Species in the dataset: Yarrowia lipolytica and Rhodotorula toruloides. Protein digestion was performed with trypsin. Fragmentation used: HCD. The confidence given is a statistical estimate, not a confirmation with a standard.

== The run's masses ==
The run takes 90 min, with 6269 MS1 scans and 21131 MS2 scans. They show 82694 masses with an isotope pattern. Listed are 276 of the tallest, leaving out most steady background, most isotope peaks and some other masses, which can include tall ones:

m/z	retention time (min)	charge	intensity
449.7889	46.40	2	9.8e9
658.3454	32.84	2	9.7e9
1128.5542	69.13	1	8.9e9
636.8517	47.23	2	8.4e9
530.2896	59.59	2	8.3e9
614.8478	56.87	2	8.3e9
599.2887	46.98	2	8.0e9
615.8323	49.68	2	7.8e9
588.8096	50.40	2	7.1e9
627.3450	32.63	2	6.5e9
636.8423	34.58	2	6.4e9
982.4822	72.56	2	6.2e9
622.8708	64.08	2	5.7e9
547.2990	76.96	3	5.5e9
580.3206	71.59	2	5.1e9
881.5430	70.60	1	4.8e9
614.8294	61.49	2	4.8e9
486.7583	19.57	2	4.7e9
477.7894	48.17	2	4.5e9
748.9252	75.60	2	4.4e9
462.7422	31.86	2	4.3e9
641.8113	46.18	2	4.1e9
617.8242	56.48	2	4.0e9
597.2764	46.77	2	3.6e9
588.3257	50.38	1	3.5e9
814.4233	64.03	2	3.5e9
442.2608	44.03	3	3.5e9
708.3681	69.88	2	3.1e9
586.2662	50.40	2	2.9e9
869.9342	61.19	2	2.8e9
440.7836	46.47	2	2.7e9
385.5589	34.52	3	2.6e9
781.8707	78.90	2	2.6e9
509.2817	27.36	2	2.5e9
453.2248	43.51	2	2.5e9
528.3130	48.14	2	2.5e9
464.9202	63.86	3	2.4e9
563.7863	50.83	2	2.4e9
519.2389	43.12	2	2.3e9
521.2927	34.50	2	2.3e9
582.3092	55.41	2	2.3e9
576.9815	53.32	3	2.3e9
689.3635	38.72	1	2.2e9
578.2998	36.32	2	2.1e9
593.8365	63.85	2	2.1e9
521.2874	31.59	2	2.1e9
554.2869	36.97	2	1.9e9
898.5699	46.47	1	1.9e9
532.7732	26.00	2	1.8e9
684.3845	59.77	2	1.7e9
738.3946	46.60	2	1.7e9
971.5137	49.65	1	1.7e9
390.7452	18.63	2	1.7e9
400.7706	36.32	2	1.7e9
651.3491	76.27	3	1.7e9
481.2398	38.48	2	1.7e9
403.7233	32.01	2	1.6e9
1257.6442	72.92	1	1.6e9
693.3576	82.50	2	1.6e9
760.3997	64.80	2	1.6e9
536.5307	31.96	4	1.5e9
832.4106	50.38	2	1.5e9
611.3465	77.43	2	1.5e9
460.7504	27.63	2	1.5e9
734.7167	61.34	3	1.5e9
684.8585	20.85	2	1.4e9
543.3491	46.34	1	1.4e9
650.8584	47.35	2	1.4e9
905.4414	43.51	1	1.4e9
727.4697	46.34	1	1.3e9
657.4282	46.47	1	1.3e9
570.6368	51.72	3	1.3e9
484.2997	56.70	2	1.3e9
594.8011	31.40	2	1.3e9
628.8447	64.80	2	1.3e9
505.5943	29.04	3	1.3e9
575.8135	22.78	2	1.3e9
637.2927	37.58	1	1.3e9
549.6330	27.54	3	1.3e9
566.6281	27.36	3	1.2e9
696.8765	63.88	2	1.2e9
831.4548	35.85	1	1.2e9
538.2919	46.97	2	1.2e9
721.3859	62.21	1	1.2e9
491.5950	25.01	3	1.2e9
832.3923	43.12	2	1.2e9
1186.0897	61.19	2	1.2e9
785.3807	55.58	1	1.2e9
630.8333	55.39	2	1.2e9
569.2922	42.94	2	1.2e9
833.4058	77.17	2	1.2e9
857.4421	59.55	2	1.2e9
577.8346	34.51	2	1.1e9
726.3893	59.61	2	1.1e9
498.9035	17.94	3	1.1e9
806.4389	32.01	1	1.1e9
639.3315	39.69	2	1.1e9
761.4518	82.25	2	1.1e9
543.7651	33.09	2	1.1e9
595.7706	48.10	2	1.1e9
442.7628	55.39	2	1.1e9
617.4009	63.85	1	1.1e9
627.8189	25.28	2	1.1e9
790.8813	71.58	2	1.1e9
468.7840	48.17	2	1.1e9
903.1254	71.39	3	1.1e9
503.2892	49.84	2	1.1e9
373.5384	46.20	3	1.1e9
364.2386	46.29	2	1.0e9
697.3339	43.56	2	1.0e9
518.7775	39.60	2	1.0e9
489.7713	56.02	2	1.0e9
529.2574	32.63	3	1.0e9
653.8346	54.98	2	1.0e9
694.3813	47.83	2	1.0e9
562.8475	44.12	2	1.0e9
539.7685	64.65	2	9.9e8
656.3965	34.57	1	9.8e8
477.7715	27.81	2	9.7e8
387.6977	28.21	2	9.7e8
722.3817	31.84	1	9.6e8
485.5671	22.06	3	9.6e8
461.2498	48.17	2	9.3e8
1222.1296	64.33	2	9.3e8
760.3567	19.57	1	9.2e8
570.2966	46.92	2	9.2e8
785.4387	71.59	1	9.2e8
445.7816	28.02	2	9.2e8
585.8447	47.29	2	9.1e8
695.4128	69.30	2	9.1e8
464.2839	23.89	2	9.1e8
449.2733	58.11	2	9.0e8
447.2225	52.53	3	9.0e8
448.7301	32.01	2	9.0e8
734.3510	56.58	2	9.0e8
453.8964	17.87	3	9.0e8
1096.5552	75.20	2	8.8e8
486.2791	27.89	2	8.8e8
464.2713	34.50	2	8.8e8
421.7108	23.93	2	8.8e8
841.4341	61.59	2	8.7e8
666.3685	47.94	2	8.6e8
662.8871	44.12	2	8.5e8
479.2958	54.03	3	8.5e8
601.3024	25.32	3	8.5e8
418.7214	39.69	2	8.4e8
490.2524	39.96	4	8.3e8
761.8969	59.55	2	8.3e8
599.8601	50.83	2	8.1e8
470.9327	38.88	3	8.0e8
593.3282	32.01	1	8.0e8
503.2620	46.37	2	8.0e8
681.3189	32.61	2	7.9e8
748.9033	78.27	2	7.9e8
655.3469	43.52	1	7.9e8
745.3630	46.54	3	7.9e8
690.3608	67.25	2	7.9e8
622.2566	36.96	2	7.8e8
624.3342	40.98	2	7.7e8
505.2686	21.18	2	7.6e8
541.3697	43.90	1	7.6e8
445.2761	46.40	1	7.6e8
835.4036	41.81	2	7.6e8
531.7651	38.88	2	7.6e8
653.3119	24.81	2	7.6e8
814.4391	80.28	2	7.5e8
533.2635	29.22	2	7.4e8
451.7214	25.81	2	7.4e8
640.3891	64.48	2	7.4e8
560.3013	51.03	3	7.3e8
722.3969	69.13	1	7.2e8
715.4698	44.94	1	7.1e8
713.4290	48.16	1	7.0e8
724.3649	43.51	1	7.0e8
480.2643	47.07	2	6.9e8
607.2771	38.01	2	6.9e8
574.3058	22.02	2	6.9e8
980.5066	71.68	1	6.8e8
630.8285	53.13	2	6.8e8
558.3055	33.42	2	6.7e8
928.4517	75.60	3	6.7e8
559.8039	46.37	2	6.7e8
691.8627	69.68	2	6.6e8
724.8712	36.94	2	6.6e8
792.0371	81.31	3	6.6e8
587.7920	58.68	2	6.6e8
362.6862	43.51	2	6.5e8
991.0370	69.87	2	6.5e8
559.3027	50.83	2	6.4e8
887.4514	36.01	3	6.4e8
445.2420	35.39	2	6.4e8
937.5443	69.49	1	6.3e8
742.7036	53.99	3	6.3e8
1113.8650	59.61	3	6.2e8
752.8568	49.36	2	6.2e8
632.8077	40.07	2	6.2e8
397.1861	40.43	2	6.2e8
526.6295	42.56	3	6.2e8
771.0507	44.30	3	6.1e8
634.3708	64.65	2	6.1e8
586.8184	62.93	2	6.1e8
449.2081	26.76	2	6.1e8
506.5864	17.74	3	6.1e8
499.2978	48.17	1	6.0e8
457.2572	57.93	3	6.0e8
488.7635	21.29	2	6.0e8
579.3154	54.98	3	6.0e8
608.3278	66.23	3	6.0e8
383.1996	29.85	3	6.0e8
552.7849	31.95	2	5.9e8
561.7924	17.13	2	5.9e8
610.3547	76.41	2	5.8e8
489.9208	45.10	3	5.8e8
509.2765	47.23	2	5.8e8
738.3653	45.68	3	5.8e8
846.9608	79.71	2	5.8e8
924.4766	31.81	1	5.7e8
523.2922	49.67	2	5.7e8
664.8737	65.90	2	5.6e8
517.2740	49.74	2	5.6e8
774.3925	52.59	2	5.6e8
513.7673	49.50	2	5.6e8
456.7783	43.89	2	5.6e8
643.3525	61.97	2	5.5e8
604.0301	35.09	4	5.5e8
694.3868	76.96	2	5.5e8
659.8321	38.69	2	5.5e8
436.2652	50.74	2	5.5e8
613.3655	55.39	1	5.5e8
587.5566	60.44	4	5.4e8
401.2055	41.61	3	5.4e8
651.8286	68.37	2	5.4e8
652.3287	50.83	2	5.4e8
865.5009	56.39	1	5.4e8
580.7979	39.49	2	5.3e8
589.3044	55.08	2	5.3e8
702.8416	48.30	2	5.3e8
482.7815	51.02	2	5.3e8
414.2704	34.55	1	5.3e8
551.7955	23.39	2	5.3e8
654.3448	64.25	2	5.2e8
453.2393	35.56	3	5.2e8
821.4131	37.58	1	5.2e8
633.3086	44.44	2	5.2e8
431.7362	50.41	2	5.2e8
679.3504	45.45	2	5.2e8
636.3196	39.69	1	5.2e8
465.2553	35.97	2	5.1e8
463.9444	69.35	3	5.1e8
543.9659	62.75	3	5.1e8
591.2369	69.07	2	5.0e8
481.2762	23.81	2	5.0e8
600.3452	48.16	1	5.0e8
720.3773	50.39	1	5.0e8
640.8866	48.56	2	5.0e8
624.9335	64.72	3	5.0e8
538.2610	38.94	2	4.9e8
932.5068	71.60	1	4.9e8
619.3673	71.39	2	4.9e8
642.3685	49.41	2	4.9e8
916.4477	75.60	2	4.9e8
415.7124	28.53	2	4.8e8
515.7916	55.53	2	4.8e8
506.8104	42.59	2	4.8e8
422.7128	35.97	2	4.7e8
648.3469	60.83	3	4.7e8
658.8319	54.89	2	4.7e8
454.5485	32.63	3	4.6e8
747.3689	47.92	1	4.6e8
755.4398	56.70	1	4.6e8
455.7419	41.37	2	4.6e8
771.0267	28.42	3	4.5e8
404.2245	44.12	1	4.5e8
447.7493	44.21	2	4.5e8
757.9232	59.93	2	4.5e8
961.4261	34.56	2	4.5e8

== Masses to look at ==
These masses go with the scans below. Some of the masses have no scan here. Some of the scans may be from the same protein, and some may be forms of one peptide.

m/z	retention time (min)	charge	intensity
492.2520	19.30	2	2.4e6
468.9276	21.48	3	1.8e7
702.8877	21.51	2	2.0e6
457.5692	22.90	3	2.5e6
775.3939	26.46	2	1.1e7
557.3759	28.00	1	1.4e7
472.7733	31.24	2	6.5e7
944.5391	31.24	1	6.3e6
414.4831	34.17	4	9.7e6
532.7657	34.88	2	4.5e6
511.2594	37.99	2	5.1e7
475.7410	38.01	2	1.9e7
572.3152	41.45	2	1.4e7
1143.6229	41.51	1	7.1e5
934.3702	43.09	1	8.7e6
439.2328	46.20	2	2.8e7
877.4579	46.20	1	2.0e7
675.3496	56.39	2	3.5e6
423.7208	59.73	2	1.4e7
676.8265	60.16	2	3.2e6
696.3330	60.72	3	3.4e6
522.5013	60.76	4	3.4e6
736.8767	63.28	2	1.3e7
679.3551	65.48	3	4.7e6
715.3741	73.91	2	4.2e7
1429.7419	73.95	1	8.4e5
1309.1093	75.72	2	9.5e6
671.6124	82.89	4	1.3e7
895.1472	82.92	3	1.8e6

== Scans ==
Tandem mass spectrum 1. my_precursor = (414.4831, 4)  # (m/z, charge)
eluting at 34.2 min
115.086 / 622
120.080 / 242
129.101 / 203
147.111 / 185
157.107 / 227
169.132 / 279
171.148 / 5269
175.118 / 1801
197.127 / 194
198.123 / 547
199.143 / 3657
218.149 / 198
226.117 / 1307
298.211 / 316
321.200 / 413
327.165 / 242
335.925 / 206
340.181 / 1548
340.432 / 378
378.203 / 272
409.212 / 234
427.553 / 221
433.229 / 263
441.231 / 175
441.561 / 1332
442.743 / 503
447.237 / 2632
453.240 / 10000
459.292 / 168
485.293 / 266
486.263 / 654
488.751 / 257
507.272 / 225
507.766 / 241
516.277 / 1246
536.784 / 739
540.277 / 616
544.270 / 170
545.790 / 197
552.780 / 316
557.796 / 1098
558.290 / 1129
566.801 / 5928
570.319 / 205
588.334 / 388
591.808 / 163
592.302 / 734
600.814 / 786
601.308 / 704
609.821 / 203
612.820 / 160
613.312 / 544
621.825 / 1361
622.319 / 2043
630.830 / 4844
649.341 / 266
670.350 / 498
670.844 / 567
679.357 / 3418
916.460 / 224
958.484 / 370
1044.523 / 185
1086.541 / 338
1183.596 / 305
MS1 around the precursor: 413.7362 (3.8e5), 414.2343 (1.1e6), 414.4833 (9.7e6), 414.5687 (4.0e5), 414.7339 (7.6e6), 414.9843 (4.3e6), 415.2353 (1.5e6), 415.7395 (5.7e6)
Explained peaks: y1 at 175.118 | y4 at 485.293 | y5(2+) at 321.200 | y7(2+) at 442.743 | y8(2+) at 516.277 | y9(2+) at 566.801 | y9(3+) at 378.203 | y10(2+) at 630.830 | y11(2+) at 679.357 | y11(3+) at 453.240 | y11(4+) at 340.181 | y12(3+) at 486.263 | b2 at 199.143 | b3 at 298.211 | y1-H2O at 157.107 | y8-H2O(2+) at 507.272 | y8-NH3(2+) at 507.766 | y9-H2O(2+) at 557.796 | y9-NH3(2+) at 558.290 | y10-H2O(2+) at 621.825 | y10-NH3(2+) at 622.319 | y11-H2O(2+) at 670.350 | y11-NH3(2+) at 670.844 | a2 at 171.148 | internal VP-CO at 169.132 | internal VP at 197.127 | internal PQ-CO at 198.123 | internal PQ at 226.117 | internal PQT at 327.165 | F immonium at 120.080 | y11(4+) M+1 at 340.432
Proposed peptide: VVVPQTFNERPGRR
Confidence in the match: 99%

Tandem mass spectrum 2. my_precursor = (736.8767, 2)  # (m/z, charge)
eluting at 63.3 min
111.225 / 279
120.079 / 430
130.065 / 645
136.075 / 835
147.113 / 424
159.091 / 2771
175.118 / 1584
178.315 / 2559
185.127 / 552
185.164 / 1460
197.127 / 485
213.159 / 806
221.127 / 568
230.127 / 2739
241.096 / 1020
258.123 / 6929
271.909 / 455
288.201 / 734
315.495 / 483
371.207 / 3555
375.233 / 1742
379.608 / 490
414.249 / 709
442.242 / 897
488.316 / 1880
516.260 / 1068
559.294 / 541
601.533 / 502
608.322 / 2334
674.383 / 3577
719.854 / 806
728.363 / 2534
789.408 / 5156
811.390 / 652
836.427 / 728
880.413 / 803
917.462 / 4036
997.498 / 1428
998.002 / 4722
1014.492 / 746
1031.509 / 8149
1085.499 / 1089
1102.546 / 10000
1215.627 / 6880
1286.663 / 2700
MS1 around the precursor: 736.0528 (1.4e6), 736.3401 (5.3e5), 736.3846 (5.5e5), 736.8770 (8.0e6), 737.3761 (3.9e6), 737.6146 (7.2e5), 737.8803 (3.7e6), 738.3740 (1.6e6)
Explained peaks: y1 at 175.118 | y2 at 288.201 | y3 at 375.233 | y4 at 488.316 | y6 at 674.383 | y7 at 789.408 | y8 at 917.462 | y9 at 1031.509 | y9(2+) at 516.260 | y10 at 1102.546 | y11 at 1215.627 | y11(2+) at 608.322 | y12 at 1286.663 | b2 at 258.123 | b3 at 371.207 | b4 at 442.242 | y9-NH3 at 1014.492 | a2 at 230.127 | a4 at 414.249 | parent-NH3(2+) at 728.363 | internal AL at 185.127 | W immonium at 159.091
Proposed peptide: WALANQDGELSIR
Confidence in the match: 99%

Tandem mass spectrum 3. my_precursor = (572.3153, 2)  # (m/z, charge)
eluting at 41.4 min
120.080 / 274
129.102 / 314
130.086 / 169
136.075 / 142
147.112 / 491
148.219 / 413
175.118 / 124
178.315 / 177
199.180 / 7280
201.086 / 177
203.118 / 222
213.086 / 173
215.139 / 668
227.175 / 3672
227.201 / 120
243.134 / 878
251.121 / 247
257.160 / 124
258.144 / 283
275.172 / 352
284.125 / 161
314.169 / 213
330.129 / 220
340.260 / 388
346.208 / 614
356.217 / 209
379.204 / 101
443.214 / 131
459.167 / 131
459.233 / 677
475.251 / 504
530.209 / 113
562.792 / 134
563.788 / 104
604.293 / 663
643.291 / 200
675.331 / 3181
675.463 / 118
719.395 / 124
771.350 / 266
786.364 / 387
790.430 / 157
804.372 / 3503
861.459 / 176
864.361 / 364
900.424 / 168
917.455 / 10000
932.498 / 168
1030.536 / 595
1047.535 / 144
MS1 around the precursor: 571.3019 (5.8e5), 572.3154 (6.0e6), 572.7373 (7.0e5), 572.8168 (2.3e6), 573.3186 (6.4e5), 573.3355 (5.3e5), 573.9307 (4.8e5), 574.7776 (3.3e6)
Explained peaks: y1 at 147.112 | y2 at 275.172 | y3 at 346.208 | y4 at 475.251 | y5 at 604.293 | y6 at 675.331 | y7 at 804.372 | y8 at 917.455 | y8(2+) at 459.233 | y9 at 1030.536 | b2 at 227.175 | b3 at 340.260 | y1-H2O at 129.102 | y1-NH3 at 130.086 | y2-H2O at 257.160 | y2-NH3 at 258.144 | y7-H2O at 786.364 | y8-NH3 at 900.424 | a2 at 199.180 | internal EA at 201.086 | internal LE-CO at 215.139 | internal LE at 243.134 | internal LEA at 314.169 | internal EAE at 330.129 | internal ILE at 356.217 | internal LEAE at 443.214
Proposed peptide: LILEAEEAQK
Confidence in the match: 99%

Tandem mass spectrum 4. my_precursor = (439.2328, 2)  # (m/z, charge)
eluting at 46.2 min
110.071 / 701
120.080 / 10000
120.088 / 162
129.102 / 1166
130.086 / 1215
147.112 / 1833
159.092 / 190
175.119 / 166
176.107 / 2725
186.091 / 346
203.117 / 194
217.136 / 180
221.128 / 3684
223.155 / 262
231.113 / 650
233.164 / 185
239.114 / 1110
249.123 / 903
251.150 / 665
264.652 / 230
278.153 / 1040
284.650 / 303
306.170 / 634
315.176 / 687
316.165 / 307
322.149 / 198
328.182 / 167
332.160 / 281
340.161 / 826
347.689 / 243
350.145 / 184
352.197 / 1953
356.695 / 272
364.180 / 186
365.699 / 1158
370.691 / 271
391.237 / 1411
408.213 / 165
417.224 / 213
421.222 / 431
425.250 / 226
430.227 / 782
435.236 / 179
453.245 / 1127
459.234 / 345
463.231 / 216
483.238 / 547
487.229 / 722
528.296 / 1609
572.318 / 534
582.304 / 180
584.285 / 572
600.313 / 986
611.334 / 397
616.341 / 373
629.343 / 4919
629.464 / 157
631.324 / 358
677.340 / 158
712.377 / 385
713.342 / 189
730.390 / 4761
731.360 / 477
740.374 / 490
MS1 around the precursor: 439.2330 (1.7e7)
Explained peaks: y1 at 147.112 | y2 at 278.153 | y3 at 391.237 | y4 at 528.296 | y4(2+) at 264.652 | y5 at 629.343 | y5(2+) at 315.176 | y6 at 730.390 | y6(2+) at 365.699 | b2 at 249.123 | b4 at 487.229 | b5 at 600.313 | b6 at 731.360 | y1-H2O at 129.102 | y1-NH3 at 130.086 | y5-H2O at 611.334 | y5-H2O(2+) at 306.170 | y6-H2O at 712.377 | y6-H2O(2+) at 356.695 | b2-H2O at 231.113 | b3-H2O at 332.160 | b5-H2O at 582.304 | b6-H2O at 713.342 | a2 at 221.128 | a4 at 459.234 | a5 at 572.318 | parent-H2O(2+) at 430.227 | internal HL-CO at 223.155 | internal TH at 239.114 | internal HL at 251.150 | internal TTH-H2O at 322.149 | internal TTH at 340.161 | internal THL at 352.197 | internal TTHL at 453.245 | internal THLM at 483.238 | H immonium at 110.071 | F immonium at 120.080
Proposed peptide: FTTHLMK
Confidence in the match: 99%

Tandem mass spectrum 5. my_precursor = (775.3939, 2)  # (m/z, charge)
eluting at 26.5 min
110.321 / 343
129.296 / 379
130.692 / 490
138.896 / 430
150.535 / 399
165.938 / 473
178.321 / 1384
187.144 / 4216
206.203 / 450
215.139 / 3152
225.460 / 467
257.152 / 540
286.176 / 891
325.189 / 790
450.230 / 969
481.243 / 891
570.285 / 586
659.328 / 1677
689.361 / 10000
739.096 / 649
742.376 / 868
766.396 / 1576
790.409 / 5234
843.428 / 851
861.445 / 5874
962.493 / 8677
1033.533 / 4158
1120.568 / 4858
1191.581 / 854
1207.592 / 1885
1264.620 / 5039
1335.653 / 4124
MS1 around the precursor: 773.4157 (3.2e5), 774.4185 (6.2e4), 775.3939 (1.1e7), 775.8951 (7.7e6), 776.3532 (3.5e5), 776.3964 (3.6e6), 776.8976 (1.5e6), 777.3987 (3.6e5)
Explained peaks: y4 at 450.230 | y7 at 689.361 | y8 at 790.409 | y10 at 962.493 | y11 at 1033.533 | y12 at 1120.568 | y13 at 1207.592 | y14 at 1264.620 | y15 at 1335.653 | b2 at 215.139 | b3 at 286.176 | b10 at 861.445 | y15-H2O(2+) at 659.328 | b4-H2O at 325.189 | b7-H2O at 570.285 | b9-H2O at 742.376 | b10-H2O at 843.428 | a2 at 187.144 | parent-H2O(2+) at 766.396
Proposed peptide: TLAGSSATATPAASTSR
Confidence in the match: 99%

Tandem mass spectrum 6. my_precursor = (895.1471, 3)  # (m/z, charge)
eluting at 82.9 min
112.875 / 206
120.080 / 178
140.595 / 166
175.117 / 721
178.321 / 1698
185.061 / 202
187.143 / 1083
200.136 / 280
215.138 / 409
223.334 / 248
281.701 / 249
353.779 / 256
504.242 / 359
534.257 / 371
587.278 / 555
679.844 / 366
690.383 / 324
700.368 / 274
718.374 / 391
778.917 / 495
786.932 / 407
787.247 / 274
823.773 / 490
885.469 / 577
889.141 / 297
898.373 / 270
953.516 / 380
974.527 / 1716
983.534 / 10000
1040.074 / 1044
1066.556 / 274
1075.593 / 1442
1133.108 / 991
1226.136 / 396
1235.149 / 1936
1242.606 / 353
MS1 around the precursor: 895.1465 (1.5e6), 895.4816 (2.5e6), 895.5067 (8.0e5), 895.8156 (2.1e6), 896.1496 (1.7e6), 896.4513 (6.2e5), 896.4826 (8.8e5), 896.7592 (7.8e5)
Explained peaks: y1 at 175.117 | y11(2+) at 679.844 | y13(2+) at 778.917 | y15(2+) at 885.469 | y17(2+) at 983.534 | y18(2+) at 1040.074 | y19(2+) at 1075.593 | y20(2+) at 1133.108 | y22(2+) at 1235.149 | y22(3+) at 823.773 | b2 at 215.138 | b5 at 534.257 | b7 at 718.374 | y17-H2O(2+) at 974.527 | y22-H2O(2+) at 1226.136 | b6-H2O at 587.278 | b7-H2O at 700.368 | a2 at 187.143 | a7 at 690.383 | parent-H2O(3+) at 889.141 | F immonium at 120.080
Proposed peptide: TLGFDALPVNVVVPQ(+0.98)TFNERPGRR
Confidence in the match: 55%
Alternatives: TLGFDALPVNVVVPQTFN(+0.98)ERPGRR (prob. 20%)

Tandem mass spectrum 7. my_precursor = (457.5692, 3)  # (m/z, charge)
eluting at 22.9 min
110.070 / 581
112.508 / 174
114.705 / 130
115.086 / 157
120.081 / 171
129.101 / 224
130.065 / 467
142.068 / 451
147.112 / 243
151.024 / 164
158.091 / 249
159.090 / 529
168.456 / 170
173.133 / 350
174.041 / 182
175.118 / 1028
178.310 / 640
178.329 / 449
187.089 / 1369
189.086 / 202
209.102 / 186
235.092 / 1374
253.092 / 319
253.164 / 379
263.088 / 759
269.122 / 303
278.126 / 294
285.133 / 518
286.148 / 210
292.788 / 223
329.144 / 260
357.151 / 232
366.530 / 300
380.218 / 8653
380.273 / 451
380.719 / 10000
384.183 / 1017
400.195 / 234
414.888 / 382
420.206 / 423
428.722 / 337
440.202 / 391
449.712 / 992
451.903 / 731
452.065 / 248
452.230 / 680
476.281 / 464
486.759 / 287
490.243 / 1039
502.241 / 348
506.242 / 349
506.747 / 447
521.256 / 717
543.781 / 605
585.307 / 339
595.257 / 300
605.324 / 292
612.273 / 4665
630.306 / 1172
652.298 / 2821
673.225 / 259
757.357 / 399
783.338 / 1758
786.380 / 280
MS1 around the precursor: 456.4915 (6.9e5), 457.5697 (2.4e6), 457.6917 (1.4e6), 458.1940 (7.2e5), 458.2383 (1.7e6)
Explained peaks: y1 at 175.118 | y4 at 490.243 | y6(2+) at 380.218 | b2 at 286.148 | b3 at 400.195 | b5 at 612.273 | y1-NH3 at 158.091 | y7-H2O(2+) at 428.722 | b2-NH3 at 269.122 | b5-NH3 at 595.257 | parent-NH3(3+) at 451.903
Proposed peptide: ERNPDLRPSMR
Confidence in the match: 55%

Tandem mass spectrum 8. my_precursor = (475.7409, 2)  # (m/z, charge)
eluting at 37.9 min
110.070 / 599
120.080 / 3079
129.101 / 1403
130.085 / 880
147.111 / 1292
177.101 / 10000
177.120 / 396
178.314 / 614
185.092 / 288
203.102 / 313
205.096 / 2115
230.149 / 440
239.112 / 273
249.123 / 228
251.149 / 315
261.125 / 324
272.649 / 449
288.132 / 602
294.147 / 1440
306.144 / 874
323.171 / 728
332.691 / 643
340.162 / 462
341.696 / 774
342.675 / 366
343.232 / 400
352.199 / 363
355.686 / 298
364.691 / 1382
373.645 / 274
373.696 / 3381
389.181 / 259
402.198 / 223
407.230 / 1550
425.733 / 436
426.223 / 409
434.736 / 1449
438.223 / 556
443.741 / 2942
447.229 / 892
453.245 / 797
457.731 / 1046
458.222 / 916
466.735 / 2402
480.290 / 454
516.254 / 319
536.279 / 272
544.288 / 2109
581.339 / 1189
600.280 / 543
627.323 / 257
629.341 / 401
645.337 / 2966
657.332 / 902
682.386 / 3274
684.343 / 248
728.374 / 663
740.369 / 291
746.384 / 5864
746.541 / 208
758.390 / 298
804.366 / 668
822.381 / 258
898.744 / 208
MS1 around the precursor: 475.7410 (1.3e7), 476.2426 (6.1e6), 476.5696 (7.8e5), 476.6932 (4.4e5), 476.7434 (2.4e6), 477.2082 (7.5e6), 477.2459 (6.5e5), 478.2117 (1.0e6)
Explained peaks: y1 at 147.111 | y2 at 294.147 | y3 at 407.230 | y4 at 544.288 | y4(2+) at 272.649 | y5 at 645.337 | y5(2+) at 323.171 | y6 at 746.384 | y6(2+) at 373.696 | y7(2+) at 447.229 | b2 at 205.096 | b3 at 306.144 | b6 at 657.332 | b7 at 804.366 | y1-H2O at 129.101 | y1-NH3 at 130.085 | y2-CH4SO at 230.149 | y3-CH4SO at 343.232 | y4-CH4SO at 480.290 | y5-CH4SO at 581.339 | y5-H2O at 627.323 | y6-CH4SO at 682.386 | y6-H2O at 728.374 | y6-CH4SO(2+) at 341.696 | y6-H2O(2+) at 364.691 | y7-H2O(2+) at 438.223 | b3-H2O at 288.132 | b4-H2O at 389.181 | b7-CH4SO at 740.369 | a2 at 177.101 | a6 at 629.341 | parent-CH4SO(2+) at 443.741 | parent-H2O(2+) at 466.735 | internal TT-H2O at 185.092 | internal TT at 203.102 | internal TH at 239.112 | internal FT at 249.123 | internal HL at 251.149 | internal LM(+15.99) at 261.125 | internal TTH at 340.162 | internal THL at 352.199 | internal TTHL at 453.245 | H immonium at 110.070 | F immonium at 120.080
Proposed peptide: GFTTHLM(+15.99)K
Confidence in the match: 99%

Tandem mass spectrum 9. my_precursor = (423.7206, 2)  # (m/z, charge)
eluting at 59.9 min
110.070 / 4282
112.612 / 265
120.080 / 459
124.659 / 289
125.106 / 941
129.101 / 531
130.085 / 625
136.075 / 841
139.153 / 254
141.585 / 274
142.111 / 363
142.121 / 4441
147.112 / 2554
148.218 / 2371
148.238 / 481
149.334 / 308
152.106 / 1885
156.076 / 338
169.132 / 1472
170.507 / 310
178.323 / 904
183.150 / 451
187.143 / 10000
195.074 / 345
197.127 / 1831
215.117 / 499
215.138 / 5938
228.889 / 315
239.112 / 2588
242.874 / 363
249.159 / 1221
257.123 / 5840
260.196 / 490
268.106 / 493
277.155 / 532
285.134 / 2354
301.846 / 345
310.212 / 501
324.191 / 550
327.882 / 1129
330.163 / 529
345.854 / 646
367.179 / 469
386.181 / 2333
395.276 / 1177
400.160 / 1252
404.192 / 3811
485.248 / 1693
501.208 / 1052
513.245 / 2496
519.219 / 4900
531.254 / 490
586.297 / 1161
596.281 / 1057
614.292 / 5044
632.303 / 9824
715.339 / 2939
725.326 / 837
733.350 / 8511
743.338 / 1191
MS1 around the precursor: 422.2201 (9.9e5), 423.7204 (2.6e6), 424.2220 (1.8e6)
Explained peaks: y2 at 257.123 | y3 at 404.192 | y4 at 519.219 | y5 at 632.303 | y6 at 733.350 | y6(2+) at 367.179 | b2 at 215.138 | y2-H2O at 239.112 | y3-H2O at 386.181 | y4-H2O at 501.208 | y5-H2O at 614.292 | y6-H2O at 715.339 | b2-H2O at 197.127 | b3-H2O at 310.212 | a2 at 187.143 | internal FH at 285.134 | internal TLD at 330.163 | internal DFH at 400.160 | internal LDFH at 513.245 | H immonium at 110.070 | F immonium at 120.080
Proposed peptide: LTLDFHT
Confidence in the match: 99%

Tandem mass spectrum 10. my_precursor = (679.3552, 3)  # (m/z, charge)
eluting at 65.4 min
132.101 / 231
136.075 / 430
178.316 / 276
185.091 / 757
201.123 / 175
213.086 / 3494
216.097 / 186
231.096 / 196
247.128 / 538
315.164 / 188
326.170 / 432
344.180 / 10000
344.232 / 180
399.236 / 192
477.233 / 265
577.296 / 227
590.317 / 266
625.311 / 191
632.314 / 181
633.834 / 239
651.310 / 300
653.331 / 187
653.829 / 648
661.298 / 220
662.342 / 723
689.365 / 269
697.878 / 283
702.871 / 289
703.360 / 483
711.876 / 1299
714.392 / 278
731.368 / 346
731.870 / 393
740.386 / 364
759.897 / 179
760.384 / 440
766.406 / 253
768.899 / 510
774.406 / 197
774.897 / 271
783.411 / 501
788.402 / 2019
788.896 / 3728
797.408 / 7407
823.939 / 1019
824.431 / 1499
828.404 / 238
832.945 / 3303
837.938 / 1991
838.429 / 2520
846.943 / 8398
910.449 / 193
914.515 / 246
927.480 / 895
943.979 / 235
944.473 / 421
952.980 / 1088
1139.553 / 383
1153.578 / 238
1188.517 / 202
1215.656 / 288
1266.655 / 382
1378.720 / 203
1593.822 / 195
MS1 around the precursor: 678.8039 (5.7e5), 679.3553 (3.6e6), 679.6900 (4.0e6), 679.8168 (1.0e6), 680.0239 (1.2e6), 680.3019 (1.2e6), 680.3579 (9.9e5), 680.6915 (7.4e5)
Explained peaks: y1 at 132.101 | y2 at 247.128 | y3 at 344.180 | b2 at 216.097 | b3 at 315.164 | b7 at 828.404 | b8 at 927.480 | b10 at 1153.578 | b10(2+) at 577.296 | b11 at 1266.655 | b11(2+) at 633.834 | b12(2+) at 662.342 | b13(2+) at 711.876 | b14(2+) at 740.386 | b15(2+) at 768.899 | b16 at 1593.822 | b16(2+) at 797.408 | b17(2+) at 846.943 | b19(2+) at 952.980 | y3-H2O at 326.170 | b8-NH3 at 910.449 | b11-NH3(2+) at 625.311 | b12-H2O(2+) at 653.331 | b12-NH3(2+) at 653.829 | b13-H2O(2+) at 702.871 | b13-NH3(2+) at 703.360 | b14-NH3(2+) at 731.870 | b15-H2O(2+) at 759.897 | b15-NH3(2+) at 760.384 | b16-H2O(2+) at 788.402 | b16-NH3(2+) at 788.896 | b17-H2O(2+) at 837.938 | b17-NH3(2+) at 838.429 | b19-H2O(2+) at 943.979 | b19-NH3(2+) at 944.473 | internal PD-CO at 185.091 | internal PD at 213.086 | Y immonium at 136.075
Proposed peptide: QSVYGHRVPEIGVGGGVPDL
Confidence in the match: 99%

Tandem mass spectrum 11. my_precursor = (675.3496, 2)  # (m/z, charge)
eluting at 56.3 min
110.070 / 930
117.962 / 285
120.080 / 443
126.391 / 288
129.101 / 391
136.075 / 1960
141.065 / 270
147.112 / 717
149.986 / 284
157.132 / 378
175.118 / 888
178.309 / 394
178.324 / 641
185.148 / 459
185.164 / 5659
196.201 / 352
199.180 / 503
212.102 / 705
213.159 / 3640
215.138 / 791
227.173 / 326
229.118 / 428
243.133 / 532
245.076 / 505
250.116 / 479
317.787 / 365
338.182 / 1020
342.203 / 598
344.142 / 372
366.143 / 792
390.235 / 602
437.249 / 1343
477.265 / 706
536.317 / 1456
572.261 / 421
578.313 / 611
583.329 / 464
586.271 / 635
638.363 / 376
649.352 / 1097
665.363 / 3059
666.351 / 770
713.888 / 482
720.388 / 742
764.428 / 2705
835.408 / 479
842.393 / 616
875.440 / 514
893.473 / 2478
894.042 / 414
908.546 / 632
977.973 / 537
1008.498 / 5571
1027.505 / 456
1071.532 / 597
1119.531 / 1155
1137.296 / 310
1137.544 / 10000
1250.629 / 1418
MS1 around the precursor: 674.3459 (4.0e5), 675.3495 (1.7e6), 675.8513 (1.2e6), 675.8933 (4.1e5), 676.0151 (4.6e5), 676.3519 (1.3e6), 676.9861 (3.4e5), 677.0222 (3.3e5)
Explained peaks: y1 at 175.118 | y2 at 338.182 | y3 at 437.249 | y4 at 536.317 | y5 at 665.363 | y6 at 764.428 | y7 at 893.473 | y8 at 1008.498 | y9 at 1137.544 | y10 at 1250.629 | b2 at 213.159 | b3 at 342.203 | b5 at 586.271 | y9-H2O at 1119.531 | a2 at 185.164 | parent-H2O(2+) at 666.351 | internal LE-CO at 215.138 | internal EV at 229.118 | internal LE at 243.133 | internal ED at 245.076 | internal DEV at 344.142 | Y immonium at 136.075
Proposed peptide: VLEDEVEVVYR
Confidence in the match: 99%

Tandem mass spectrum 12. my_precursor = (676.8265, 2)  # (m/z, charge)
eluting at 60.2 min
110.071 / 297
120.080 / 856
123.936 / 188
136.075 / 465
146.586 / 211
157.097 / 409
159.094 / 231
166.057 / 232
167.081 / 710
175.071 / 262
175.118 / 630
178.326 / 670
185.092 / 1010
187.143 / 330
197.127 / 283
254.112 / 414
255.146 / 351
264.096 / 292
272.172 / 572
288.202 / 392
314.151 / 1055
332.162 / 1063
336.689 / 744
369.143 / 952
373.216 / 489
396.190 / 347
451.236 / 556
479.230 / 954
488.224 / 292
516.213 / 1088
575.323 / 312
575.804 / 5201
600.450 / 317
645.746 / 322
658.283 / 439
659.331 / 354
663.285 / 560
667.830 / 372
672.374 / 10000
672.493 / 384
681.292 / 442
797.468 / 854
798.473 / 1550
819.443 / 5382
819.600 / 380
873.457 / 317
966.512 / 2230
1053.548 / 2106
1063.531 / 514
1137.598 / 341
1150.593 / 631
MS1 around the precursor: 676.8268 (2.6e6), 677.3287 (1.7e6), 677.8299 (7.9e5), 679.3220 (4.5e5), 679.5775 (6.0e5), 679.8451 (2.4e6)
Explained peaks: y1 at 175.118 | y2 at 272.172 | y3 at 373.216 | y5 at 575.323 | y6 at 672.374 | y6(2+) at 336.689 | y7 at 819.443 | y8 at 966.512 | y9 at 1053.548 | y10 at 1150.593 | y10(2+) at 575.804 | b6 at 681.292 | y2-NH3 at 255.146 | b4-H2O at 369.143 | b5-H2O at 516.213 | b6-H2O at 663.285 | a2 at 175.071 | parent-H2O(2+) at 667.830 | internal SP-CO at 157.097 | internal SP-H2O at 167.081 | internal SP at 185.092 | internal PSF-H2O at 314.151 | internal PSF at 332.162 | internal PSFF at 479.230 | F immonium at 120.080
Proposed peptide: DSPSFFPTTTPR
Confidence in the match: 99%

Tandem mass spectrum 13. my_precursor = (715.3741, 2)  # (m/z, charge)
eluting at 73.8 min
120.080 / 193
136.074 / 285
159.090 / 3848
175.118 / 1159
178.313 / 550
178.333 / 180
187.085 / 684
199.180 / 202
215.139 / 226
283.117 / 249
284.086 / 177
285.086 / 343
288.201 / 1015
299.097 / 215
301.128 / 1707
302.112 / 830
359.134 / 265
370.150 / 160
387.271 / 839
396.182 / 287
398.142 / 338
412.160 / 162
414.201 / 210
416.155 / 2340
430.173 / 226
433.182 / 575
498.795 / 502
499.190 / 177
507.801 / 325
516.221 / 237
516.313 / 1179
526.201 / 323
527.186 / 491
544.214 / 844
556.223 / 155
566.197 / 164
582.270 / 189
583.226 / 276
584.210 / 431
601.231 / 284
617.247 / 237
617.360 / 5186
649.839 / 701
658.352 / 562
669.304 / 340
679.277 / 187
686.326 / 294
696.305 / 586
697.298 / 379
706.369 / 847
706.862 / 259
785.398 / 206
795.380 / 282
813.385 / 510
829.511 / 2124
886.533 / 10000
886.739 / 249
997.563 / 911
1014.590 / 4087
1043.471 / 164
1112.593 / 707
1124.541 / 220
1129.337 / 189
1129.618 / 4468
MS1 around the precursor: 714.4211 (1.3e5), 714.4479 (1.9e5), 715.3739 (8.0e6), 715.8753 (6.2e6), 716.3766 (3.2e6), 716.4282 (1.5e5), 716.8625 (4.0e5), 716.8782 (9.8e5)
Explained peaks: y1 at 175.118 | y2 at 288.201 | y3 at 387.271 | y4 at 516.313 | y5 at 617.360 | y7 at 829.511 | y8 at 886.533 | y9 at 1014.590 | y9(2+) at 507.801 | y10 at 1129.618 | y11(2+) at 658.352 | b3 at 301.128 | b4 at 416.155 | b5 at 544.214 | b6 at 601.231 | b8 at 813.385 | b10 at 1043.471 | y9-NH3 at 997.563 | y9-H2O(2+) at 498.795 | y10-NH3 at 1112.593 | y11-NH3(2+) at 649.839 | b3-H2O at 283.117 | b4-H2O at 398.142 | b5-H2O at 526.201 | b5-NH3 at 527.186 | b6-H2O at 583.226 | b6-NH3 at 584.210 | b7-H2O at 696.305 | b7-NH3 at 697.298 | b8-H2O at 795.380 | b11-H2O at 1124.541 | a5 at 516.221 | parent-H2O(2+) at 706.369 | parent-NH3(2+) at 706.862 | internal WD at 302.112 | internal GWD at 359.134 | internal WDQ at 430.173 | W immonium at 159.090
Proposed peptide: GGWDQGLVTEVIR
Confidence in the match: 99%

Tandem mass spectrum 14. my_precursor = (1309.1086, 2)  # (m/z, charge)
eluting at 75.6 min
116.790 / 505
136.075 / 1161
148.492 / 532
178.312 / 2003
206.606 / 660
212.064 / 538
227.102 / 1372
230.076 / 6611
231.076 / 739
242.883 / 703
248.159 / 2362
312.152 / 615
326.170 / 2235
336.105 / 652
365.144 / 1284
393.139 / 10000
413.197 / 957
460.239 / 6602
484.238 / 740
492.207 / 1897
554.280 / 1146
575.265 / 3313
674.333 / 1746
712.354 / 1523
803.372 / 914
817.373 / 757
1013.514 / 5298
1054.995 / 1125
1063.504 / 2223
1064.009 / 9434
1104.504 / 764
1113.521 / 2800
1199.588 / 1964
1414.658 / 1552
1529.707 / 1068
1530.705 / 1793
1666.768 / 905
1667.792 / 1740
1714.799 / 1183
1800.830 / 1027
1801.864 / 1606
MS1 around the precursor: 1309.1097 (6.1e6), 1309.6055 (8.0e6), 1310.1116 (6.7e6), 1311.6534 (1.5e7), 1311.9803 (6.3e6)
Explained peaks: y2 at 248.159 | y4 at 460.239 | y5 at 575.265 | y6 at 674.333 | y7 at 803.372 | y9 at 1013.514 | y11 at 1199.588 | y13 at 1414.658 | y14 at 1529.707 | y17 at 1800.830 | y20(2+) at 1063.504 | b2 at 230.076 | b3 at 393.139 | b4 at 492.207 | b7 at 817.373 | y20-NH3(2+) at 1054.995 | b2-H2O at 212.064 | a3 at 365.144 | internal PE at 227.102 | internal VDP at 312.152 | internal VPE at 326.170 | internal PEVSA at 484.238 | internal PLEVD at 554.280 | Y immonium at 136.075 | y14 M+1 at 1530.705
Proposed peptide: DNYVPEVSALDSQGEPLEVDPDTK
Confidence in the match: 99%

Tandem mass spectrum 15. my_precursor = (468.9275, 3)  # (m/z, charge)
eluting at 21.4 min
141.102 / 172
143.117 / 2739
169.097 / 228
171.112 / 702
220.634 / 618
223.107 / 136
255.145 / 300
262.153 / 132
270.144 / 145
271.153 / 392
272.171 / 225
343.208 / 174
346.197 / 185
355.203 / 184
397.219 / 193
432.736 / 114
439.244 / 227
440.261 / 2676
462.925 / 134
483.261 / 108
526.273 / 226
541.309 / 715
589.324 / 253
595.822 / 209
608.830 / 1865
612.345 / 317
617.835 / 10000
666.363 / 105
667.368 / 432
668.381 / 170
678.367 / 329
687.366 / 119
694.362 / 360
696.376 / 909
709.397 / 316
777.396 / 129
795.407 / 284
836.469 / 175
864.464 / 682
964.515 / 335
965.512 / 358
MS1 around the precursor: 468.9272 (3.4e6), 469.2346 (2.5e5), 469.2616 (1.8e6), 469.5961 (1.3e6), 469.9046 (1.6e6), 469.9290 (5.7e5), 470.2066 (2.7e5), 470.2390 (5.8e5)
Explained peaks: y2 at 272.171 | y3 at 343.208 | y4 at 440.261 | y4(2+) at 220.634 | y5 at 541.309 | y6 at 612.345 | y7 at 709.397 | y7(2+) at 355.203 | y10 at 964.515 | y12(2+) at 589.324 | y13(2+) at 617.835 | y14(2+) at 667.368 | b2 at 171.112 | b8 at 696.376 | b9(2+) at 397.219 | b10 at 864.464 | b10(2+) at 432.736 | b11 at 965.512 | b11(2+) at 483.261 | y2-NH3 at 255.145 | y5-H2O(2+) at 262.153 | y7-H2O(2+) at 346.197 | y13-H2O(2+) at 608.830 | b8-H2O at 678.367 | a2 at 143.117 | a8 at 668.381 | a10 at 836.469 | parent-H2O(3+) at 462.925 | internal PA-CO at 141.102 | internal PA at 169.097 | internal PAT at 270.144 | internal GGR at 271.153
Proposed peptide: AVGGRPASPATPAPR
Confidence in the match: 99%

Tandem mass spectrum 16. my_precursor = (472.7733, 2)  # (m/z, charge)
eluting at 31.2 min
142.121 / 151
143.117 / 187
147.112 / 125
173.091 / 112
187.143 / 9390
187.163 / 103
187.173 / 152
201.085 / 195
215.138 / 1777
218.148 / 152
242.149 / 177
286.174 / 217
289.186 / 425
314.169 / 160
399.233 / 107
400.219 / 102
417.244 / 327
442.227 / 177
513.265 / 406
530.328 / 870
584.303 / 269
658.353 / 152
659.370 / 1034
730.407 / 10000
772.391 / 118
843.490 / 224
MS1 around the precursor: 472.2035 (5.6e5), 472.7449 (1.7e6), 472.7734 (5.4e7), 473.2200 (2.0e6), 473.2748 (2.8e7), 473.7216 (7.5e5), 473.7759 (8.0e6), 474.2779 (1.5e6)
Explained peaks: y1 at 147.112 | y2 at 218.148 | y3 at 289.186 | y4 at 417.244 | y5 at 530.328 | y6 at 659.370 | y7 at 730.407 | y8 at 843.490 | b2 at 215.138 | b3 at 286.174 | y4-H2O at 399.233 | y4-NH3 at 400.219 | a2 at 187.143 | internal AE-CO at 173.091 | internal AE at 201.085 | internal IQ at 242.149 | internal IAE at 314.169 | internal AEIQ at 442.227
Proposed peptide: TIAEIQAAK
Confidence in the match: 99%

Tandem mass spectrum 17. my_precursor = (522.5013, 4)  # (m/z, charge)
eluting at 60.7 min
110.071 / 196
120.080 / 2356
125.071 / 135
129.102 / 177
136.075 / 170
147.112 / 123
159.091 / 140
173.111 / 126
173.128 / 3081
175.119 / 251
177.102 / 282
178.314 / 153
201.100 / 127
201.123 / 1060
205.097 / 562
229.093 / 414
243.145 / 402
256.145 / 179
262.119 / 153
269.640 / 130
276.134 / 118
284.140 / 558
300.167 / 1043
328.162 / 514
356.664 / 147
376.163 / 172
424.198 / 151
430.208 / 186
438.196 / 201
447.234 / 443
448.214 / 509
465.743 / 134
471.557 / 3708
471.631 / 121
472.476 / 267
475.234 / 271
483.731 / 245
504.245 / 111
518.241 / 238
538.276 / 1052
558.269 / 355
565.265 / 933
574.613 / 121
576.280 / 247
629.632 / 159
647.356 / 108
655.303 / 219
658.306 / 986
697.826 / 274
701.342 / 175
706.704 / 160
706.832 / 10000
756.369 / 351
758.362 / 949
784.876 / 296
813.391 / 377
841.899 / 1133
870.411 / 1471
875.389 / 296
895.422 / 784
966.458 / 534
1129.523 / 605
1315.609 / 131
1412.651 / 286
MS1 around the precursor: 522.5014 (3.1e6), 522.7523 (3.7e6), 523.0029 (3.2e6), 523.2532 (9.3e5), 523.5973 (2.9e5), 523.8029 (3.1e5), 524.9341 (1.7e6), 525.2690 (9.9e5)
Explained peaks: y1 at 175.119 | y4 at 538.276 | y4(2+) at 269.640 | y5 at 701.342 | y6 at 758.362 | y7 at 895.422 | y7(2+) at 448.214 | y8 at 966.458 | y8(2+) at 483.731 | y9 at 1129.523 | y9(2+) at 565.265 | y10 at 1315.609 | y10(2+) at 658.306 | y11 at 1412.651 | y11(2+) at 706.832 | y11(3+) at 471.557 | y12(2+) at 756.369 | y13(2+) at 784.876 | y14(2+) at 813.391 | y15(2+) at 841.899 | y16(2+) at 870.411 | y17(3+) at 629.632 | y17(4+) at 472.476 | b2 at 201.123 | b7 at 576.280 | y3-NH3 at 424.198 | y11-H2O(2+) at 697.826 | b7-H2O at 558.269 | a2 at 173.128 | internal FG-CO at 177.102 | internal FG at 205.097 | internal GGGG at 229.093 | internal PW-CO at 256.145 | internal FGG at 262.119 | internal PW at 284.140 | internal PWYA at 518.241 | internal PWYAH at 655.303 | H immonium at 110.071 | F immonium at 120.080 | Y immonium at 136.075 | W immonium at 159.091
Proposed peptide: SLFGGGGVPWYAHGYPHER
Confidence in the match: 99%

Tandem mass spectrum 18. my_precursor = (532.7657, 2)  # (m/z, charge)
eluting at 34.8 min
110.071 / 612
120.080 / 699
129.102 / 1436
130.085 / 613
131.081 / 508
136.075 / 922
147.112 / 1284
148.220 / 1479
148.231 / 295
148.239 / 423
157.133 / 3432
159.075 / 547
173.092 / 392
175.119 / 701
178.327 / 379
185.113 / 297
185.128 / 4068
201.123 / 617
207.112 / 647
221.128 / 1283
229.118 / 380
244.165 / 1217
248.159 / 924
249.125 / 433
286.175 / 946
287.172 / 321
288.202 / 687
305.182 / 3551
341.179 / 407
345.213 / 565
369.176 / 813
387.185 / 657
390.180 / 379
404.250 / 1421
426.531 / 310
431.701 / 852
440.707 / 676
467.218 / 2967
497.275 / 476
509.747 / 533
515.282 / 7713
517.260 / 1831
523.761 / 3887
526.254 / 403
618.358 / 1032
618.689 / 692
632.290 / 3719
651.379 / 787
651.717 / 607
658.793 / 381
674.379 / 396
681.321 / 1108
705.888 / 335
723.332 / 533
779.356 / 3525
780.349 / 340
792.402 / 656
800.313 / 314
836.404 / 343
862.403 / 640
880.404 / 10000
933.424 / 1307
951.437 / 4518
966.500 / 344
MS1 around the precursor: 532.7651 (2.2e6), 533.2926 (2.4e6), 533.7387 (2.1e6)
Explained peaks: y1 at 147.112 | y2 at 244.165 | y3 at 345.213 | y5 at 517.260 | y6 at 632.290 | y7 at 779.356 | y7(2+) at 390.180 | y8 at 880.404 | y8(2+) at 440.707 | y9 at 951.437 | b2 at 185.128 | b3 at 286.175 | y1-H2O at 129.102 | y1-NH3 at 130.085 | y8-H2O at 862.403 | y8-H2O(2+) at 431.701 | y9-H2O at 933.424 | y9-H2O(2+) at 467.218 | a2 at 157.133 | parent-H2O(2+) at 523.761 | internal AT at 173.092 | internal TF-CO at 221.128 | internal TF at 249.125 | F immonium at 120.080
Proposed peptide: IATFDGDTPK
Confidence in the match: 99%

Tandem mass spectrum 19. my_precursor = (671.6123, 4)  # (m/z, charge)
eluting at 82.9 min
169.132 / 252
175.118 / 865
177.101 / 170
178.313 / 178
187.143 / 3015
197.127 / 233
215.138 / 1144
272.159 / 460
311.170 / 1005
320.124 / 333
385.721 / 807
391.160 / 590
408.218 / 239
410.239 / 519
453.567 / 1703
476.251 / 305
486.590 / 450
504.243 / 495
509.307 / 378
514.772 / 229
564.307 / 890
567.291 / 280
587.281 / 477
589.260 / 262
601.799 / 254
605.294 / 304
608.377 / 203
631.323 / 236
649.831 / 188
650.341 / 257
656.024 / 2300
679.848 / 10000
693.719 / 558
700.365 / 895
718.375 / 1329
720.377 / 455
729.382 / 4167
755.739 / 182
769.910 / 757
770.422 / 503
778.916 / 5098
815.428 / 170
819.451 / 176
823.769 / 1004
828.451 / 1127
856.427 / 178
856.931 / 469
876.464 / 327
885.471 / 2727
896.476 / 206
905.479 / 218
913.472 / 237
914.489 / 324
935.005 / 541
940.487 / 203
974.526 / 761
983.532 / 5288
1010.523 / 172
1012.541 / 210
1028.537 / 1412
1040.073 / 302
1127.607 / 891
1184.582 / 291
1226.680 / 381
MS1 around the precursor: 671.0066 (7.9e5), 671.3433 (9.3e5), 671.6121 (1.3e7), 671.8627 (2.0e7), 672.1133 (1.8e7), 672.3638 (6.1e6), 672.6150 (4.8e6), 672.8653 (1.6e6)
Explained peaks: y1 at 175.118 | y6(2+) at 385.721 | y9(2+) at 567.291 | y10(2+) at 631.323 | y11(2+) at 679.848 | y11(3+) at 453.567 | y12(2+) at 729.382 | y12(3+) at 486.590 | y13(2+) at 778.916 | y14(2+) at 828.451 | y16(2+) at 935.005 | y17(2+) at 983.532 | y17(3+) at 656.024 | y18(2+) at 1040.073 | y18(3+) at 693.719 | y20(3+) at 755.739 | y22(3+) at 823.769 | b2 at 215.138 | b3 at 272.159 | b6 at 605.294 | b7 at 718.375 | b8 at 815.428 | b9 at 914.489 | b10 at 1028.537 | b11 at 1127.607 | b12 at 1226.680 | y12-H2O(2+) at 720.377 | y13-H2O(2+) at 769.910 | y14-H2O(2+) at 819.451 | y15-H2O(2+) at 876.464 | y17-H2O(2+) at 974.526 | b2-H2O at 197.127 | b6-H2O at 587.281 | b7-H2O at 700.365 | b10-H2O at 1010.523 | a2 at 187.143 | internal PVN at 311.170 | internal GFD at 320.124 | internal GFDA at 391.160 | internal PVNV at 410.239 | internal PVNVV at 509.307 | internal PQTFN(+0.98) at 589.260 | internal PVNVVV at 608.377
Proposed peptide: TLGFDALPVNVVVPQTFN(+0.98)ERPGRR
Confidence in the match: 80%
Alternatives: TLGFDALPVNVVVPQ(+0.98)TFNERPGRR (prob. 10%)

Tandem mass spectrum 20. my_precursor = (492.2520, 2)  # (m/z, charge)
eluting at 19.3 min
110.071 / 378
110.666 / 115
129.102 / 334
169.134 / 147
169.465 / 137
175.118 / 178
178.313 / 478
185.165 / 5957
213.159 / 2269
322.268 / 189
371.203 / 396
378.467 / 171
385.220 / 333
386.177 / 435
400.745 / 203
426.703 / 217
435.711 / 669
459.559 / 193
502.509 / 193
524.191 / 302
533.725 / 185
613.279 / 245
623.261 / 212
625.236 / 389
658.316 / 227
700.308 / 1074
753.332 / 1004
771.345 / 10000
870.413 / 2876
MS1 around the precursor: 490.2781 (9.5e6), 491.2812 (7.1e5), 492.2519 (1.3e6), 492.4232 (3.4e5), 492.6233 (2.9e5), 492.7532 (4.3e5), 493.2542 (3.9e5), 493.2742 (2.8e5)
Explained peaks: y3 at 385.220 | y4 at 613.279 | y5 at 700.308 | y6 at 771.345 | y6(2+) at 386.177 | y7 at 870.413 | y7(2+) at 435.711 | b2 at 213.159 | y1-H2O at 129.102 | y6-H2O at 753.332 | y7-H2O(2+) at 426.703 | a2 at 185.165 | internal ASC(+125.05)H at 524.191 | H immonium at 110.071
Proposed peptide: IVASC(+125.05)HTK
Confidence in the match: 98%

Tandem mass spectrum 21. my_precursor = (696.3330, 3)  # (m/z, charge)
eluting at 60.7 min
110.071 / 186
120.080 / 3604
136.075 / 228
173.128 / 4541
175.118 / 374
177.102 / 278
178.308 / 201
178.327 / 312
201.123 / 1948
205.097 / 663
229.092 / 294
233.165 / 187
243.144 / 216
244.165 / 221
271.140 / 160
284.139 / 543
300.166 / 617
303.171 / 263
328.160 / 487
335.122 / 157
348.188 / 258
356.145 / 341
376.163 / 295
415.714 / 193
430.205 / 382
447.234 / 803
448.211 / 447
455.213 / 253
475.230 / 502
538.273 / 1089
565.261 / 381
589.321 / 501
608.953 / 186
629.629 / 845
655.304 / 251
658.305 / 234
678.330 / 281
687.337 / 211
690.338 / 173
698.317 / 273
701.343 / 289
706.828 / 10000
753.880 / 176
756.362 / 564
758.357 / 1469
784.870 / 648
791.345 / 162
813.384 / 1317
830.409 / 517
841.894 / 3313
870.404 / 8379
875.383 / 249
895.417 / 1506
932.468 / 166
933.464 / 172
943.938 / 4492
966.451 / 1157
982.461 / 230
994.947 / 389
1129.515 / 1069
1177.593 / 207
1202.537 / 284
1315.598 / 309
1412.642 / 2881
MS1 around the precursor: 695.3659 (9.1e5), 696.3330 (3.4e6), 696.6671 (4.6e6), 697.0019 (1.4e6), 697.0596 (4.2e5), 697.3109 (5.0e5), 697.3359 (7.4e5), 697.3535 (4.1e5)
The same neutral mass as scan 17, at another charge and at about the same time. Shared peaks include scan 17's y11, y11(2+), y12(2+), y13(2+), y14(2+), y15(2+), y16(2+) and y17(3+).
Explained peaks: y1 at 175.118 | y4 at 538.273 | y6 at 758.357 | y7 at 895.417 | y7(2+) at 448.211 | y8 at 966.451 | y9 at 1129.515 | y9(2+) at 565.261 | y10 at 1315.598 | y10(2+) at 658.305 | y11 at 1412.642 | y11(2+) at 706.828 | y12(2+) at 756.362 | y13(2+) at 784.870 | y14(2+) at 813.384 | y15(2+) at 841.894 | y16(2+) at 870.404 | y17(2+) at 943.938 | y17(3+) at 629.629 | b2 at 201.123 | b3 at 348.188 | y11-NH3(2+) at 698.317 | a2 at 173.128 | internal FG-CO at 177.102 | internal FG at 205.097 | internal GGGG at 229.092 | internal GGGV at 271.140 | internal PW at 284.139 | H immonium at 110.071 | F immonium at 120.080 | Y immonium at 136.075
Proposed peptide: SLFGGGGVPWYAHGYPHER
Confidence in the match: 99%

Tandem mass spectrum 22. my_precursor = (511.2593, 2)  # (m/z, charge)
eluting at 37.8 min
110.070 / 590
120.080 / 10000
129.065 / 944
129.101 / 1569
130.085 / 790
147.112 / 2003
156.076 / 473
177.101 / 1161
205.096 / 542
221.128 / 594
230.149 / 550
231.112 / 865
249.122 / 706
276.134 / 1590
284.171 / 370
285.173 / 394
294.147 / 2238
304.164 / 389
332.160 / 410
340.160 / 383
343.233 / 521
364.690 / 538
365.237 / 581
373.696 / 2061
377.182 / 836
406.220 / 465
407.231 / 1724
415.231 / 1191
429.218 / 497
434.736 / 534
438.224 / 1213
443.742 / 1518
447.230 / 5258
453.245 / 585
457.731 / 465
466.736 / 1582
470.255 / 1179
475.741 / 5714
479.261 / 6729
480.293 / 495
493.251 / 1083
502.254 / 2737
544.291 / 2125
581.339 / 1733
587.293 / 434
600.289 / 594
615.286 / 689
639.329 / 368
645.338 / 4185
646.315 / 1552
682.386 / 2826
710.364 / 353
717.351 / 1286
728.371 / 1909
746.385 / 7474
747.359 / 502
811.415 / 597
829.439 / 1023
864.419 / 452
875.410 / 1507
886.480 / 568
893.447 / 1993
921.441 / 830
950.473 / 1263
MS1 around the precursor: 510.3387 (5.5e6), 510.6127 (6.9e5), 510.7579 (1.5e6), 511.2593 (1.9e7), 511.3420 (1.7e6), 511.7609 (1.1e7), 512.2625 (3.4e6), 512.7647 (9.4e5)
Compared with scan 8, the neutral mass is about 71.04 Da heavier. The two peak together, so the shorter may have broken off the longer in the ion source. Recurring here: that scan's y1, y2, y3, y4, y5, y6, y6(2+) and y7(2+). Moved by the same mass: that scan's b2 to 276.134 (b3 here), b3 to 377.182 (b4 here), b6 to 728.371 (b7 here), b7 to 875.410 (b8 here).
Explained peaks: y1 at 147.112 | y2 at 294.147 | y3 at 407.231 | y4 at 544.291 | y5 at 645.338 | y6 at 746.385 | y6(2+) at 373.696 | y7 at 893.447 | y7(2+) at 447.230 | y8 at 950.473 | y8(2+) at 475.741 | b2 at 129.065 | b3 at 276.134 | b4 at 377.182 | b6 at 615.286 | b7 at 728.371 | b7(2+) at 364.690 | b8 at 875.410 | y1-H2O at 129.101 | y1-NH3 at 130.085 | y2-CH4SO at 230.149 | y3-CH4SO at 343.233 | y4-CH4SO at 480.293 | y5-CH4SO at 581.339 | y6-CH4SO at 682.386 | y7-CH4SO(2+) at 415.231 | y7-H2O(2+) at 438.224 | y8-CH4SO at 886.480 | y8-CH4SO(2+) at 443.742 | y8-H2O(2+) at 466.736 | b7-H2O at 710.364 | a6 at 587.293 | parent-CH4SO(2+) at 479.261 | parent-H2O(2+) at 502.254 | internal GF-CO at 177.101 | internal GF at 205.096 | internal FT-CO at 221.128 | internal FT-H2O at 231.112 | internal FT at 249.122 | internal TTH at 340.160 | internal TTHL at 453.245 | H immonium at 110.070 | F immonium at 120.080
Proposed peptide: AGFTTHLM(+15.99)K
Confidence in the match: 99%

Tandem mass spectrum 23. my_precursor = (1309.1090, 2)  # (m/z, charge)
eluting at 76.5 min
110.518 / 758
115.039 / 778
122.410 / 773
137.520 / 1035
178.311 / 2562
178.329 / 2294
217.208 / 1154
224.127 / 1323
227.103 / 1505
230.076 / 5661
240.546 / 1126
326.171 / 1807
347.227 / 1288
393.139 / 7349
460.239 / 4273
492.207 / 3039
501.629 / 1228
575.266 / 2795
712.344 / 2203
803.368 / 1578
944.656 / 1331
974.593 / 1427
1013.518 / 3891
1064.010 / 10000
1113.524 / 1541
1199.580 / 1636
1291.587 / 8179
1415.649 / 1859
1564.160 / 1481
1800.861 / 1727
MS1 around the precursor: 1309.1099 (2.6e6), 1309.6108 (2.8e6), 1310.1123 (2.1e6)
The same precursor as scan 14. Shared peaks include that scan's b3, b4, y4, y5, y7, y9, y11 and y17.
Explained peaks: y4 at 460.239 | y5 at 575.266 | y7 at 803.368 | y9 at 1013.518 | y11 at 1199.580 | y17 at 1800.861 | b2 at 230.076 | b3 at 393.139 | b4 at 492.207 | internal PE at 227.103 | internal VPE at 326.171
Proposed peptide: DNYVPEVSALDSQGEPLEVDPDTK
Confidence in the match: 90%

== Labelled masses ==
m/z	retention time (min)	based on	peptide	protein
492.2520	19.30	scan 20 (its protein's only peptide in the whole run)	IVASC(+125.05)HTK	Mitochondrial import inner membrane translocase subunit (A0A061AEZ8) (rests on one peptide)
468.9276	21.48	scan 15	AVGGRPASPATPAPR	Transcription factor BYE1 (A0A2T0A0A4)
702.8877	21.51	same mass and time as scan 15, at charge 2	AVGGRPASPATPAPR	Transcription factor BYE1 (A0A2T0A0A4)
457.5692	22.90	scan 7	ERNPDLRPSMR (uncertain)	Uncharacterized protein (A0A2S9ZZ11), if the peptide is right
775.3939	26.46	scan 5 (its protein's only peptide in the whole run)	TLAGSSATATPAASTSR	DNA mismatch repair protein S5 domain-containing protein (A0A2T0A293) (rests on one peptide)
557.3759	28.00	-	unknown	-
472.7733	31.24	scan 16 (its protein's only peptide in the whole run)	TIAEIQAAK	Proteophosphoglycan ppg4 (A0A0K3CK08) (rests on one peptide)
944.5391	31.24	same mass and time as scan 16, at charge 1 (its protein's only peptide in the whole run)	TIAEIQAAK	Proteophosphoglycan ppg4 (A0A0K3CK08) (rests on one peptide)
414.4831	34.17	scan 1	VVVPQTFNERPGRR	40S ribosomal protein S17 (A0A2T0ADX7)
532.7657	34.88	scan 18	IATFDGDTPK	Uncharacterized protein (A0A2S9ZZ11)
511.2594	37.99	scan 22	AGFTTHLM(+15.99)K	40S ribosomal protein S17 (A0A2T0ADX7)
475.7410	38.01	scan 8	GFTTHLM(+15.99)K	40S ribosomal protein S17 (A0A2T0ADX7)
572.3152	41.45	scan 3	LILEAEEAQK	Transcription factor BYE1 (A0A2T0A0A4)
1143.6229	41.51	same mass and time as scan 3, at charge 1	LILEAEEAQK	Transcription factor BYE1 (A0A2T0A0A4)
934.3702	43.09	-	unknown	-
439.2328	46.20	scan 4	FTTHLMK	40S ribosomal protein S17 (A0A2T0ADX7)
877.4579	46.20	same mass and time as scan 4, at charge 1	FTTHLMK	40S ribosomal protein S17 (A0A2T0ADX7)
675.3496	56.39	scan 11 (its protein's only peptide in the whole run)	VLEDEVEVVYR	TAH18 (rests on one peptide)
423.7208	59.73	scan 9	LTLDFHT	40S ribosomal protein S17 (A0A2T0ADX7)
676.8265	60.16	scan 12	DSPSFFPTTTPR	Transcription factor BYE1 (A0A2T0A0A4)
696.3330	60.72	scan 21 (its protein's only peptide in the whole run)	SLFGGGGVPWYAHGYPHER	BY PROTMAP: gi|472584465|gb|EMS22059.1| apoptosis regulator [Rhodosporidium toruloides NP11] gi|647395195|emb|CDR36437.1| RHTO0S02e02102g1_1 [Rhodosporidium toruloides] (A0A0K3CVT2) (rests on one peptide)
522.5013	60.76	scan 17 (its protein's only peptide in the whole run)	SLFGGGGVPWYAHGYPHER	BY PROTMAP: gi|472584465|gb|EMS22059.1| apoptosis regulator [Rhodosporidium toruloides NP11] gi|647395195|emb|CDR36437.1| RHTO0S02e02102g1_1 [Rhodosporidium toruloides] (A0A0K3CVT2) (rests on one peptide)
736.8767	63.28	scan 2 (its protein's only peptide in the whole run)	WALANQDGELSIR	RHTO0S13e03730g1_1 (A0A061BAG9) (rests on one peptide)
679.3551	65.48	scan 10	QSVYGHRVPEIGVGGGVPDL	Nucleotide-diphospho-sugar transferase domain-containing protein (A0A2S9ZYA6)
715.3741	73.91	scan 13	GGWDQGLVTEVIR	Nucleotide-diphospho-sugar transferase domain-containing protein (A0A2S9ZYA6)
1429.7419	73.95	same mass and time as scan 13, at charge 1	GGWDQGLVTEVIR	Nucleotide-diphospho-sugar transferase domain-containing protein (A0A2S9ZYA6)
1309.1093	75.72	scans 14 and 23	DNYVPEVSALDSQGEPLEVDPDTK	40S ribosomal protein S17 (A0A2T0ADX7)
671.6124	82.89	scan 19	TLGFDALPVNVVVPQTFN(+0.98)ERPGRR (site uncertain)	40S ribosomal protein S17 (A0A2T0ADX7)
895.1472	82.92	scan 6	TLGFDALPVNVVVPQ(+0.98)TFNERPGRR (uncertain)	40S ribosomal protein S17 (A0A2T0ADX7), if the peptide is right

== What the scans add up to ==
- Scans 1, 4, 8, 9, 14, 19, 22 and 23: 7 peptides of 40S ribosomal protein S17 (AAT19DRAFT_13224, A0A2T0ADX7). These scans cover residues 90-96, 117-125, 148-171 and 176-199 of its 209 residues. Scan 6 may belong here too.
- Scans 3, 12 and 15: 3 peptides of Transcription factor BYE1 (AAT19DRAFT_10298, A0A2T0A0A4). These scans cover residues 33-47, 689-698 and 742-753 of its 1275 residues.
- Scans 10 and 13: 2 peptides of Nucleotide-diphospho-sugar transferase domain-containing protein (AAT19DRAFT_10902, A0A2S9ZYA6). These scans cover residues 283-302 and 461-473 of its 870 residues.